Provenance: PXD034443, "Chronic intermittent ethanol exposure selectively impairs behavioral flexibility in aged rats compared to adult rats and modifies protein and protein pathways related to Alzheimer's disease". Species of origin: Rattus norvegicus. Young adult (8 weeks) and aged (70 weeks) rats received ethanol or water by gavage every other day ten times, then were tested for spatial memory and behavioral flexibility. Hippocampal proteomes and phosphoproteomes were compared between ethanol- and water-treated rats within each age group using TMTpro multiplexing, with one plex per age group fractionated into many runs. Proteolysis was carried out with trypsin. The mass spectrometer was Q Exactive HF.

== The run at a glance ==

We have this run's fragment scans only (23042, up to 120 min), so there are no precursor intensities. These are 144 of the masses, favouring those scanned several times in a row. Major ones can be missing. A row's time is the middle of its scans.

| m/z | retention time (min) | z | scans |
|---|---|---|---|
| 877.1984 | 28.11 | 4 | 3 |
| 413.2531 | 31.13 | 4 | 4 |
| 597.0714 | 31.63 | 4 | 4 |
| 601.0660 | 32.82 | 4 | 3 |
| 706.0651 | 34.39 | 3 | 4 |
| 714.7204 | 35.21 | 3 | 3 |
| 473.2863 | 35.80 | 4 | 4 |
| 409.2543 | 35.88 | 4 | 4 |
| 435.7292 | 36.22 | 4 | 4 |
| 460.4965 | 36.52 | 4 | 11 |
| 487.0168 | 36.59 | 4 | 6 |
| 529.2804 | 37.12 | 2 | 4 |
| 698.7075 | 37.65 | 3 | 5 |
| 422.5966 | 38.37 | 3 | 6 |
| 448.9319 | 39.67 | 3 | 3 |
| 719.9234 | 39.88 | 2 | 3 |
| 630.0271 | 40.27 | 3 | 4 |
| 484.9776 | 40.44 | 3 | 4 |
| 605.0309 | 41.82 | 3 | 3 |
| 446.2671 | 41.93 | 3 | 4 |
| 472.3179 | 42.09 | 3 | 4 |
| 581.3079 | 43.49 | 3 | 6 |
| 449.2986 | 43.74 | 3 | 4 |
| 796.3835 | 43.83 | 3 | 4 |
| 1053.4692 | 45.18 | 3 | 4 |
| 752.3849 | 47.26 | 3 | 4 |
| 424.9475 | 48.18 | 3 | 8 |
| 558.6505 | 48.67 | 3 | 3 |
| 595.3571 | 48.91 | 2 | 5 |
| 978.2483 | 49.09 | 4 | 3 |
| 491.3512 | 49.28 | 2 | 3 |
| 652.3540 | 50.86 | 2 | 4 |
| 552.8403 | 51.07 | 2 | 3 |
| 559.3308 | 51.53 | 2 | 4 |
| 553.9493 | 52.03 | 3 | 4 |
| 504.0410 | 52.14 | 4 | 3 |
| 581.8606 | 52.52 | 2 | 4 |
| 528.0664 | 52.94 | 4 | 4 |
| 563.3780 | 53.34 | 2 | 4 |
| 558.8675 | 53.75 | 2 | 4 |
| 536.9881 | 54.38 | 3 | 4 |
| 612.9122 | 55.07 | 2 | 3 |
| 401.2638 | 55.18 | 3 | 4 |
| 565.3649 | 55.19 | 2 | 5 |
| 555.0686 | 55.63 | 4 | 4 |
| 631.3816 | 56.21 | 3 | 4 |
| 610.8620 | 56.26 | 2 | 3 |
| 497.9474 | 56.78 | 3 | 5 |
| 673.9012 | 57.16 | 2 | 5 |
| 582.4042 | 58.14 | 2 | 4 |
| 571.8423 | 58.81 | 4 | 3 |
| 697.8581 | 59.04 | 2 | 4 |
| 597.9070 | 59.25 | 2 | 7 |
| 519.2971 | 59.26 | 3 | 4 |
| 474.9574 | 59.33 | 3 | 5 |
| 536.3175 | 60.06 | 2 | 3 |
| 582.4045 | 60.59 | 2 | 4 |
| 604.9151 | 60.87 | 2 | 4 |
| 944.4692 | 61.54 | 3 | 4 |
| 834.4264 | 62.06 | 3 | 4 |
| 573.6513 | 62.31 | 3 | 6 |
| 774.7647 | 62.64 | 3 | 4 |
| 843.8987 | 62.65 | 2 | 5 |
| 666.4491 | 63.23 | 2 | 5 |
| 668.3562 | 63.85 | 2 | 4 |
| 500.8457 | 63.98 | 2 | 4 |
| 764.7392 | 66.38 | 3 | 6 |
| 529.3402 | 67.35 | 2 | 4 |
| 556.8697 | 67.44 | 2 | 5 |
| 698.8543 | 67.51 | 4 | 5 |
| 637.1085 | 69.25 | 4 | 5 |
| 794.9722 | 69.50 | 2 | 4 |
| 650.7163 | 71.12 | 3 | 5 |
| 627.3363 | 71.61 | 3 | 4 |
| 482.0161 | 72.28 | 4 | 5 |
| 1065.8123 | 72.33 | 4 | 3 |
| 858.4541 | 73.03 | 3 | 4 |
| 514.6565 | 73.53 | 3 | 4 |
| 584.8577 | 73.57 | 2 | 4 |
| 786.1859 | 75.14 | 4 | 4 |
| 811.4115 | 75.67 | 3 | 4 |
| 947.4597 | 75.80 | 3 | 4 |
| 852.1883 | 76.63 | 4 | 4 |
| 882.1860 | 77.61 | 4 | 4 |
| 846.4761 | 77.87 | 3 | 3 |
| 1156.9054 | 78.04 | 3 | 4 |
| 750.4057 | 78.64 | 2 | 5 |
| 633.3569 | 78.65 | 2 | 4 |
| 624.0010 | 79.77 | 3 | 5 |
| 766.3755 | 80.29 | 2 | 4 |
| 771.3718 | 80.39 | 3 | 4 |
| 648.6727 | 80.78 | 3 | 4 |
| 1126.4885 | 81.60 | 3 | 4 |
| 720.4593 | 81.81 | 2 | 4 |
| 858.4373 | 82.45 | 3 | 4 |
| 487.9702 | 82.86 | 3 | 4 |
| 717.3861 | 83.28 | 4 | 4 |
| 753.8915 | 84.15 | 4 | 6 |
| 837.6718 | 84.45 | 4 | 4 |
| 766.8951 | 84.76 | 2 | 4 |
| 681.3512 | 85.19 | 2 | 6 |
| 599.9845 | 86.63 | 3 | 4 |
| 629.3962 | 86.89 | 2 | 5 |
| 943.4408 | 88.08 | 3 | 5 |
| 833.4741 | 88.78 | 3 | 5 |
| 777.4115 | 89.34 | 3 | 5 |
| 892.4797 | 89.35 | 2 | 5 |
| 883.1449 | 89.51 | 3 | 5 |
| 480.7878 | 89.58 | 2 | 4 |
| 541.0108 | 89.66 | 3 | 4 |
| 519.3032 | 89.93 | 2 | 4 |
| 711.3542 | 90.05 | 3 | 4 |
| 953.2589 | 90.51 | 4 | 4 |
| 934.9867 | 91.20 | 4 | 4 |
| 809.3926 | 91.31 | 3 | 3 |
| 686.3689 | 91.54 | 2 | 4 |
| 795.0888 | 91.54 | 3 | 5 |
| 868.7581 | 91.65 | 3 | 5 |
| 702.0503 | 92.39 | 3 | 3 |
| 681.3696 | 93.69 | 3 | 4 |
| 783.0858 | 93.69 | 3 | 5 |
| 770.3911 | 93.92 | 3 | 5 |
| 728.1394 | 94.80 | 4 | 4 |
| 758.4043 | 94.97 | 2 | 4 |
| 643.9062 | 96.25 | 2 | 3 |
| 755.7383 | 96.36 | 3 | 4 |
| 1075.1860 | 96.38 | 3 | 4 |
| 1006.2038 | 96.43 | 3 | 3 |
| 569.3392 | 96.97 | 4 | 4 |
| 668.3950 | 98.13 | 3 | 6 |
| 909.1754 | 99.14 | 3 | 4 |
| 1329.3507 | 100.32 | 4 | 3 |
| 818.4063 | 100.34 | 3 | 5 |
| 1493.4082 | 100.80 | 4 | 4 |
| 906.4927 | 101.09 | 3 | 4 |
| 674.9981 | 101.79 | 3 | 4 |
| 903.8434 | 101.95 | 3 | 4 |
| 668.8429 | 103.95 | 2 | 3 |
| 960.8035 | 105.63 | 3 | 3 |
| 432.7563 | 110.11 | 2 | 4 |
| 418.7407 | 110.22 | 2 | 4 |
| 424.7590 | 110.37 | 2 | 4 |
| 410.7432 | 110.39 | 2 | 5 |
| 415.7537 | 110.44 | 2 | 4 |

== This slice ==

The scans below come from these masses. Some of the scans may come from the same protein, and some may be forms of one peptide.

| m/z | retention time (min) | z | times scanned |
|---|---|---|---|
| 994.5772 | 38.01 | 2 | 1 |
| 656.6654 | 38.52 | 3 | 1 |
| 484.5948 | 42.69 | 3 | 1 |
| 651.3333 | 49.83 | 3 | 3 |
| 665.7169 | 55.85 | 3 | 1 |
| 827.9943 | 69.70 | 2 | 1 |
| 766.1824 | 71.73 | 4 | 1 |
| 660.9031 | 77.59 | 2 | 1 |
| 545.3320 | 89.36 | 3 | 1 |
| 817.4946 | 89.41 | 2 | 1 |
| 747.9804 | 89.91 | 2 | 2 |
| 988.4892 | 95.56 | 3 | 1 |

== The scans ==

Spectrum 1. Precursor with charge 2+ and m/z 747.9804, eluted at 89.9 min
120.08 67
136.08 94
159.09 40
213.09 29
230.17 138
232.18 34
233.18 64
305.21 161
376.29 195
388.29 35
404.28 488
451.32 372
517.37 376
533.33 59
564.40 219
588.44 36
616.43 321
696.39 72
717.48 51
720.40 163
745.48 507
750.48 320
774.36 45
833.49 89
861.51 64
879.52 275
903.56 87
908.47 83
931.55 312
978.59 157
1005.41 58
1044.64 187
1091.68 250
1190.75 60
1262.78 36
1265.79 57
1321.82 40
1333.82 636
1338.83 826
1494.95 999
Proposed sequence: [TMTpro]-VLVEWLK[TMTpro] (99%)
Matched peaks:
120.08 67 ?
136.08 94 ?
159.09 40 Imm-W
213.09 29 ?
230.17 138 ?
232.18 34 ?
233.18 64 ?
305.21 161 intact tag
376.29 195 a1
388.29 35 ?
404.28 488 b1
451.32 372 y1
517.37 376 b2
533.33 59 ?
564.40 219 y2
588.44 36 a3
616.43 321 b3
696.39 72 ?
717.48 51 a4
720.40 163 ?
745.48 507 b4
750.48 320 y3
774.36 45 ?
833.49 89 ?
861.51 64 y4-H2O
879.52 275 y4
903.56 87 a5
908.47 83 ?
931.55 312 b5
978.59 157 y5
1005.41 58 ?
1044.64 187 b6
1091.68 250 y6
1190.75 60 ?
1262.78 36 ?
1265.79 57 ?
1321.82 40 ?
1333.82 636 ?
1338.83 826 ?
1494.95 999 p

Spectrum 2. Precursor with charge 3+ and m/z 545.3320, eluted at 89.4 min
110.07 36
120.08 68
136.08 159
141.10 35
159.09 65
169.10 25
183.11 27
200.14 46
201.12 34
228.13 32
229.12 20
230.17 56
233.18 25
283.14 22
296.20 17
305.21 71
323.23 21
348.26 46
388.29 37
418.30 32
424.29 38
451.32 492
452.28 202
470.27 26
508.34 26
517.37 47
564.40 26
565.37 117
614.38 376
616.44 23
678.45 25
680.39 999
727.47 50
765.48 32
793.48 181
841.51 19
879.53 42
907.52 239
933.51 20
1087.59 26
Proposed sequence: [TMTpro]-FLDINLYK[TMTpro] (99%)
Matched peaks:
110.07 36 ?
120.08 68 Imm-F
136.08 159 Imm-Y
141.10 35 ?
159.09 65 ?
169.10 25 ?
183.11 27 ?
200.14 46 internal-IN-CO
201.12 34 internal-LD-CO
228.13 32 internal-IN
229.12 20 internal-LD
230.17 56 ?
233.18 25 ?
283.14 22 ?
296.20 17 ?
305.21 71 intact tag
323.23 21 ?
348.26 46 ?
388.29 37 ?
418.30 32 ?
424.29 38 a1
451.32 492 y1
452.28 202 b1
470.27 26 ?
508.34 26 ?
517.37 47 ?
564.40 26 ?
565.37 117 b2
614.38 376 y2
616.44 23 ?
678.45 25 ?
680.39 999 b3
727.47 50 y3
765.48 32 a4
793.48 181 b4
841.51 19 y4
879.53 42 a5
907.52 239 b5
933.51 20 ?
1087.59 26 ?

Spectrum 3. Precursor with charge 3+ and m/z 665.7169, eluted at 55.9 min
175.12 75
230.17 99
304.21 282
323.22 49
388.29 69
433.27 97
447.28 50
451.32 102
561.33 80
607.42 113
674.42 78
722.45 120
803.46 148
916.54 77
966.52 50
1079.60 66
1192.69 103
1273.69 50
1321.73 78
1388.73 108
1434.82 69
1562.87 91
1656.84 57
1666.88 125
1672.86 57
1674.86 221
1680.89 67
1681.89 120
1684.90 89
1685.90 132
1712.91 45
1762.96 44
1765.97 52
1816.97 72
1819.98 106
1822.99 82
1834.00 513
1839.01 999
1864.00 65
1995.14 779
Proposed sequence: [TMTpro]-QQLELLEDDK[TMTpro]R (99%)
Matched peaks:
175.12 75 y1
230.17 99 ?
304.21 282 y2^2+
323.22 49 ?
388.29 69 ?
433.27 97 b1
447.28 50 ?
451.32 102 ?
561.33 80 b2
607.42 113 y2
674.42 78 b3
722.45 120 y3
803.46 148 b4
916.54 77 b5
966.52 50 y5
1079.60 66 y6
1192.69 103 y7
1273.69 50 b8
1321.73 78 y8
1388.73 108 b9
1434.82 69 y9
1562.87 91 y10
1656.84 57 ?
1666.88 125 ?
1672.86 57 ?
1674.86 221 ?
1680.89 67 ?
1681.89 120 ?
1684.90 89 ?
1685.90 132 ?
1712.91 45 ?
1762.96 44 ?
1765.97 52 ?
1816.97 72 ?
1819.98 106 ?
1822.99 82 ?
1834.00 513 ?
1839.01 999 ?
1864.00 65 ?
1995.14 779 p

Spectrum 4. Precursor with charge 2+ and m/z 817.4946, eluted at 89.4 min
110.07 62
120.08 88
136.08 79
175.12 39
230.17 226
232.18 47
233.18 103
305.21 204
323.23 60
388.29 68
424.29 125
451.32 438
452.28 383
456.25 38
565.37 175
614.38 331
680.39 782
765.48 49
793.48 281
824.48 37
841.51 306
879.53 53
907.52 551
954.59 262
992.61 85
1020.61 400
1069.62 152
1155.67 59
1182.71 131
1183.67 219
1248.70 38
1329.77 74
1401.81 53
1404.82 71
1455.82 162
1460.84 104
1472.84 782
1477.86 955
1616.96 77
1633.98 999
Same neutral mass as scan 2, in a different charge state and at about the same time. Recurring here: scan 2's b1, b2, b3, b4, b5, y1, y2 and y4.
Proposed sequence: [TMTpro]-FLDINLYK[TMTpro] (99%)
Matched peaks:
110.07 62 ?
120.08 88 Imm-F
136.08 79 Imm-Y
175.12 39 ?
230.17 226 ?
232.18 47 ?
233.18 103 ?
305.21 204 intact tag
323.23 60 ?
388.29 68 ?
424.29 125 a1
451.32 438 y1
452.28 383 b1
456.25 38 internal-LDIN
565.37 175 b2
614.38 331 y2
680.39 782 b3
765.48 49 a4
793.48 281 b4
824.48 37 y4-NH3
841.51 306 y4
879.53 53 a5
907.52 551 b5
954.59 262 y5
992.61 85 a6
1020.61 400 b6
1069.62 152 y6
1155.67 59 a7
1182.71 131 y7
1183.67 219 b7
1248.70 38 ?
1329.77 74 ?
1401.81 53 ?
1404.82 71 ?
1455.82 162 ?
1460.84 104 ?
1472.84 782 ?
1477.86 955 ?
1616.96 77 ?
1633.98 999 p

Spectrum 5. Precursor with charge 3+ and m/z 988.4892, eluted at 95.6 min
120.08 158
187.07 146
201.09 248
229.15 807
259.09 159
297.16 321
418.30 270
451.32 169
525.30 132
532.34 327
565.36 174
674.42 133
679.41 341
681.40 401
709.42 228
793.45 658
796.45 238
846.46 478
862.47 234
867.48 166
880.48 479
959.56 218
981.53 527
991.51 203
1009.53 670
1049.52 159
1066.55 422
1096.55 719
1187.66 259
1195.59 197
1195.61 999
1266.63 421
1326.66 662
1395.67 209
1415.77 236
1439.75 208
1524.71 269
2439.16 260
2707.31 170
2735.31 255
Proposed sequence: [TMTpro]-LNFNSEGEAEELMVDNWRPAQPL (99%)
Matched peaks:
120.08 158 Imm-F
187.07 146 internal-EG
201.09 248 internal-EA
229.15 807 y2
259.09 159 internal-EE
297.16 321 internal-PAQ
418.30 270 b1
451.32 169 ?
525.30 132 y5
532.34 327 b2
565.36 174 ?
674.42 133 ?
679.41 341 b3
681.40 401 y6
709.42 228 ?
793.45 658 b4
796.45 238 ?
846.46 478 ?
862.47 234 b5-H2O
867.48 166 y7
880.48 479 b5
959.56 218 ?
981.53 527 y8
991.51 203 b6-H2O
1009.53 670 b6
1049.52 159 b7-NH3
1066.55 422 b7
1096.55 719 y9
1187.66 259 ?
1195.59 197 b8
1195.61 999 ?
1266.63 421 b9
1326.66 662 y11
1395.67 209 b10
1415.77 236 ?
1439.75 208 y12
1524.71 269 b11
2439.16 260 b18
2707.31 170 a21
2735.31 255 b21

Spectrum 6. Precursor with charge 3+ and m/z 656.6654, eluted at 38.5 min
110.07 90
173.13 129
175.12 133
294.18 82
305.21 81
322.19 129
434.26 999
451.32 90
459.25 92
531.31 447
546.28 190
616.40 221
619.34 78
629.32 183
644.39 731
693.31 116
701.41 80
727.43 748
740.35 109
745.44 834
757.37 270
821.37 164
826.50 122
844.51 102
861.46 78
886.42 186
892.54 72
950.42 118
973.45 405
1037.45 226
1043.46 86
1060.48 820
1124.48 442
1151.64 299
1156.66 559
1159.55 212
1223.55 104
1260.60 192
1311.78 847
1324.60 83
Proposed sequence: [TMTpro]-EPITVSSEQM[Oxidation]SHFR (99%)
Matched peaks:
110.07 90 Imm-H
173.13 129 ?
175.12 133 y1
294.18 82 ?
305.21 81 intact tag
322.19 129 y2
434.26 999 b1
451.32 90 ?
459.25 92 y3
531.31 447 b2
546.28 190 y4
616.40 221 a3
619.34 78 ?
629.32 183 y5-CH4SO
644.39 731 b3
693.31 116 y5
701.41 80 ?
727.43 748 b4-H2O
740.35 109 ?
745.44 834 b4
757.37 270 y6-CH4SO
821.37 164 y6
826.50 122 b5-H2O
844.51 102 b5
861.46 78 ?
886.42 186 y7-CH4SO
892.54 72 ?
950.42 118 y7
973.45 405 y8-CH4SO
1037.45 226 y8
1043.46 86 ?
1060.48 820 y9-CH4SO
1124.48 442 y9
1151.64 299 ?
1156.66 559 ?
1159.55 212 y10-CH4SO
1223.55 104 y10
1260.60 192 y11-CH4SO
1311.78 847 ?
1324.60 83 y11

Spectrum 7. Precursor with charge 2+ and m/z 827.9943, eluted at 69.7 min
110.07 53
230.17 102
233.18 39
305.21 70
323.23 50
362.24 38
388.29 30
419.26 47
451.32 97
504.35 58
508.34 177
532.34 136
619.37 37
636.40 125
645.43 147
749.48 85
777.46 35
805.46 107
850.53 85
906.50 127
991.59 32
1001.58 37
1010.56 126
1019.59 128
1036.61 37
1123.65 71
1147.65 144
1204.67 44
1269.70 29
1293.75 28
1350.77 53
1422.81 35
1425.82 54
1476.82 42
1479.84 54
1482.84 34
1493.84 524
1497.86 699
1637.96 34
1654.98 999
Proposed sequence: [TMTpro]-GGLLC[Carbamidomethyl]TLQGK[TMTpro] (99%)
Matched peaks:
110.07 53 ?
230.17 102 ?
233.18 39 ?
305.21 70 intact tag
323.23 50 ?
362.24 38 b1
388.29 30 ?
419.26 47 b2
451.32 97 y1
504.35 58 a3
508.34 177 y2
532.34 136 b3
619.37 37 y3-NH3
636.40 125 y3
645.43 147 b4
749.48 85 y4
777.46 35 a5
805.46 107 b5
850.53 85 y5
906.50 127 b6
991.59 32 a7
1001.58 37 b7-H2O
1010.56 126 y6
1019.59 128 b7
1036.61 37 ?
1123.65 71 y7
1147.65 144 b8
1204.67 44 b9
1269.70 29 ?
1293.75 28 y9
1350.77 53 ?
1422.81 35 ?
1425.82 54 ?
1476.82 42 ?
1479.84 54 ?
1482.84 34 ?
1493.84 524 ?
1497.86 699 ?
1637.96 34 ?
1654.98 999 p

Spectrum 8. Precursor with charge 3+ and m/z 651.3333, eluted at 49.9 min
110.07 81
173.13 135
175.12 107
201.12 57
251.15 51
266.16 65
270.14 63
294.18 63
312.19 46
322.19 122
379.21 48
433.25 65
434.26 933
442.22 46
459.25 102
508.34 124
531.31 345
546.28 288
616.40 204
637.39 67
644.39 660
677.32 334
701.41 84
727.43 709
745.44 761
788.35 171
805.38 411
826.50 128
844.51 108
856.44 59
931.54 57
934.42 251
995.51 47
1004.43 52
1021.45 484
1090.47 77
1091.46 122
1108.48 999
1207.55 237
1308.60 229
Relative to scan 6, the neutral mass is about 16.00 Da lighter. The peaks in common include that scan's b2, b3, b4, b5, y1, y2, y3 and y4. Moved by the same mass: that scan's y5 to 677.32, y6 to 805.38, y7 to 934.42, y8 to 1021.45, y9 to 1108.48.
Proposed sequence: [TMTpro]-EPITVSSEQMSHFR (99%)
Matched peaks:
110.07 81 Imm-H
173.13 135 internal-TV-CO
175.12 107 y1
201.12 57 internal-TV
251.15 51 ?
266.16 65 ?
270.14 63 ?
294.18 63 internal-PIT-H2O
312.19 46 internal-PIT
322.19 122 y2
379.21 48 ?
433.25 65 ?
434.26 933 b1
442.22 46 y3-NH3
459.25 102 y3
508.34 124 ?
531.31 345 b2
546.28 288 y4
616.40 204 a3
637.39 67 ?
644.39 660 b3
677.32 334 y5
701.41 84 ?
727.43 709 b4-H2O
745.44 761 b4
788.35 171 y6-NH3
805.38 411 y6
826.50 128 b5-H2O
844.51 108 b5
856.44 59 ?
931.54 57 b6
934.42 251 y7
995.51 47 ?
1004.43 52 y8-NH3
1021.45 484 y8
1090.47 77 y9-H2O
1091.46 122 y9-NH3
1108.48 999 y9
1207.55 237 y10
1308.60 229 y11

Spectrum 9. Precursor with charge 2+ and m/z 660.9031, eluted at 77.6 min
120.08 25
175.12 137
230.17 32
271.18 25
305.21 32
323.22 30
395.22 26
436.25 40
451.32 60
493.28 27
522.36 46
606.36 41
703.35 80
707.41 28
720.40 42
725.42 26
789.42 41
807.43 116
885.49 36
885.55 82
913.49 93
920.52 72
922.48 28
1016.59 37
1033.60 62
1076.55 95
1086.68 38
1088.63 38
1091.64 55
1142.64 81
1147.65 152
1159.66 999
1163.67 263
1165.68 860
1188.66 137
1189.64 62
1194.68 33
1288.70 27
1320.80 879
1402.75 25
Proposed sequence: [TMTpro]-MGINSILLR (90%)
Matched peaks:
120.08 25 ?
175.12 137 y1
230.17 32 ?
271.18 25 y2-NH3
305.21 32 intact tag
323.22 30 ?
395.22 26 ?
436.25 40 b1
451.32 60 ?
493.28 27 b2
522.36 46 ?
606.36 41 b3
703.35 80 ?
707.41 28 ?
720.40 42 b4
725.42 26 ?
789.42 41 b5-H2O
807.43 116 b5
885.49 36 ?
885.55 82 y8
913.49 93 ?
920.52 72 b6
922.48 28 ?
1016.59 37 ?
1033.60 62 b7
1076.55 95 ?
1086.68 38 ?
1088.63 38 ?
1091.64 55 ?
1142.64 81 ?
1147.65 152 ?
1159.66 999 ?
1163.67 263 ?
1165.68 860 ?
1188.66 137 ?
1189.64 62 ?
1194.68 33 ?
1288.70 27 ?
1320.80 879 p
1402.75 25 ?

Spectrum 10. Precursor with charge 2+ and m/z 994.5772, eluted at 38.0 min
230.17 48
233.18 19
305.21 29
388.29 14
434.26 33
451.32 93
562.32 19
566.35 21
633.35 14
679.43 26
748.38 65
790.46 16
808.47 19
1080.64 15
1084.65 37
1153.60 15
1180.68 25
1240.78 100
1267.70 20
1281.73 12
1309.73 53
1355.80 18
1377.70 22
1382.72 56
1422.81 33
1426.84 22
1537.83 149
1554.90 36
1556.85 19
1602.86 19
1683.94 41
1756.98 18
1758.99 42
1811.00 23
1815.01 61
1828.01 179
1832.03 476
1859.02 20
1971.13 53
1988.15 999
Proposed sequence: [TMTpro]-EQADK[TMTpro]ELDK[TMTpro] (99%)
Matched peaks:
230.17 48 ?
233.18 19 ?
305.21 29 intact tag
388.29 14 ?
434.26 33 b1
451.32 93 y1
562.32 19 b2
566.35 21 y2
633.35 14 b3
679.43 26 y3
748.38 65 b4
790.46 16 y4-H2O
808.47 19 y4
1080.64 15 ?
1084.65 37 ?
1153.60 15 ?
1180.68 25 b5
1240.78 100 y5
1267.70 20 ?
1281.73 12 a6
1309.73 53 b6
1355.80 18 y6
1377.70 22 ?
1382.72 56 ?
1422.81 33 b7
1426.84 22 y7
1537.83 149 b8
1554.90 36 y8
1556.85 19 ?
1602.86 19 ?
1683.94 41 ?
1756.98 18 ?
1758.99 42 ?
1811.00 23 ?
1815.01 61 ?
1828.01 179 ?
1832.03 476 ?
1859.02 20 ?
1971.13 53 ?
1988.15 999 p

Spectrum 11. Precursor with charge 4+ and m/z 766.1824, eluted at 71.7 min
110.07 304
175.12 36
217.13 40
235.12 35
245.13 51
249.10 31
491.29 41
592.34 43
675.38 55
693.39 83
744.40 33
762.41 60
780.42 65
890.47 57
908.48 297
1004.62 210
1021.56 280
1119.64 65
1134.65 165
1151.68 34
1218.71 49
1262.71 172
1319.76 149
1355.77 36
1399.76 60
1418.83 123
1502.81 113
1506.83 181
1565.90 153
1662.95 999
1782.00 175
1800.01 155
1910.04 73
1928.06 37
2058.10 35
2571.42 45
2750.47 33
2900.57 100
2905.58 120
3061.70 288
Proposed sequence: [TMTpro]-WTTSQLLQHPFVTVDSNK[TMTpro]PVR (99%)
Matched peaks:
110.07 304 Imm-H
175.12 36 y1
217.13 40 internal-PF-CO
235.12 35 internal-HP
245.13 51 internal-PF
249.10 31 ?
491.29 41 b1
592.34 43 b2
675.38 55 b3-H2O
693.39 83 b3
744.40 33 ?
762.41 60 b4-H2O
780.42 65 b4
890.47 57 b5-H2O
908.48 297 b5
1004.62 210 y6
1021.56 280 b6
1119.64 65 y7
1134.65 165 b7
1151.68 34 ?
1218.71 49 y8
1262.71 172 b8
1319.76 149 y9
1355.77 36 ?
1399.76 60 b9
1418.83 123 y10
1502.81 113 ?
1506.83 181 ?
1565.90 153 y11
1662.95 999 y12
1782.00 175 y13-H2O
1800.01 155 y13
1910.04 73 y14-H2O
1928.06 37 y14
2058.10 35 b15
2571.42 45 y20
2750.47 33 ?
2900.57 100 ?
2905.58 120 ?
3061.70 288 p

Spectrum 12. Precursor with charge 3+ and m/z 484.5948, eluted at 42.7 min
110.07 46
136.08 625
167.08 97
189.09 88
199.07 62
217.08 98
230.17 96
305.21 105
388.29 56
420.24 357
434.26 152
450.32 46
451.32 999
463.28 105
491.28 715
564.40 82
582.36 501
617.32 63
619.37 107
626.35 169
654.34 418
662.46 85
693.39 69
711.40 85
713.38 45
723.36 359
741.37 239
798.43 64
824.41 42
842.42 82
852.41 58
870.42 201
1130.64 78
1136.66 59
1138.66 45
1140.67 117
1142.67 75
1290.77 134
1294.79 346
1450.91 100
Proposed sequence: [TMTpro]-DAYSEMK[TMTpro] (99%)
Matched peaks:
110.07 46 ?
136.08 625 Imm-Y
167.08 97 ?
189.09 88 internal-SE-CO
199.07 62 internal-SE-H2O
217.08 98 internal-SE
230.17 96 ?
305.21 105 intact tag
388.29 56 ?
420.24 357 b1
434.26 152 ?
450.32 46 ?
451.32 999 y1
463.28 105 a2
491.28 715 b2
564.40 82 ?
582.36 501 y2
617.32 63 ?
619.37 107 ?
626.35 169 a3
654.34 418 b3
662.46 85 ?
693.39 69 y3-H2O
711.40 85 y3
713.38 45 a4
723.36 359 b4-H2O
741.37 239 b4
798.43 64 y4
824.41 42 ?
842.42 82 a5
852.41 58 b5-H2O
870.42 201 b5
1130.64 78 ?
1136.66 59 ?
1138.66 45 ?
1140.67 117 ?
1142.67 75 ?
1290.77 134 ?
1294.79 346 ?
1450.91 100 ?

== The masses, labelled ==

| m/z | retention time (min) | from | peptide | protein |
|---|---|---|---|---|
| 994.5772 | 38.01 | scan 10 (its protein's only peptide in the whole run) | [TMTpro]-EQADK[TMTpro]ELDK[TMTpro] | Prune1 (rests on one peptide) |
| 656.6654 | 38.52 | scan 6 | [TMTpro]-EPITVSSEQM[Oxidation]SHFR | Ca2 |
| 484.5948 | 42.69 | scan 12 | [TMTpro]-DAYSEMK[TMTpro] | Tmem35a |
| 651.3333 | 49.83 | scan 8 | [TMTpro]-EPITVSSEQMSHFR | Ca2 |
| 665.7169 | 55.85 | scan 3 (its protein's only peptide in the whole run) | [TMTpro]-QQLELLEDDK[TMTpro]R | Shtn1 (rests on one peptide) |
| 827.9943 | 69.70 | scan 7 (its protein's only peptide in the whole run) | [TMTpro]-GGLLC[Carbamidomethyl]TLQGK[TMTpro] | Gpaa1 (rests on one peptide) |
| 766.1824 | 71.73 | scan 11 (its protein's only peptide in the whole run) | [TMTpro]-WTTSQLLQHPFVTVDSNK[TMTpro]PVR | Slk (rests on one peptide) |
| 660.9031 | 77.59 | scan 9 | [TMTpro]-MGINSILLR | Tmem35a |
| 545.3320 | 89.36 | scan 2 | [TMTpro]-FLDINLYK[TMTpro] | Ctps2 |
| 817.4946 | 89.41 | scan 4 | [TMTpro]-FLDINLYK[TMTpro] | Ctps2 |
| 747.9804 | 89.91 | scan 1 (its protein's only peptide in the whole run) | [TMTpro]-VLVEWLK[TMTpro] | Fnta (rests on one peptide) |
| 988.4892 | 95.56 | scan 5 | [TMTpro]-LNFNSEGEAEELMVDNWRPAQPL | Ca2 |

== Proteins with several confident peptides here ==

- Scans 5, 6 and 8: 2 peptides of Carbonic anhydrase 2 (Ca2, P27139). These scans cover residues 213-226 and 228-250 of its 260 residues.
- Scans 9 and 12: 2 peptides of Novel acetylcholine receptor chaperone (Tmem35a, Q6JAM9). These scans cover residues 35-41 and 57-65 of its 167 residues.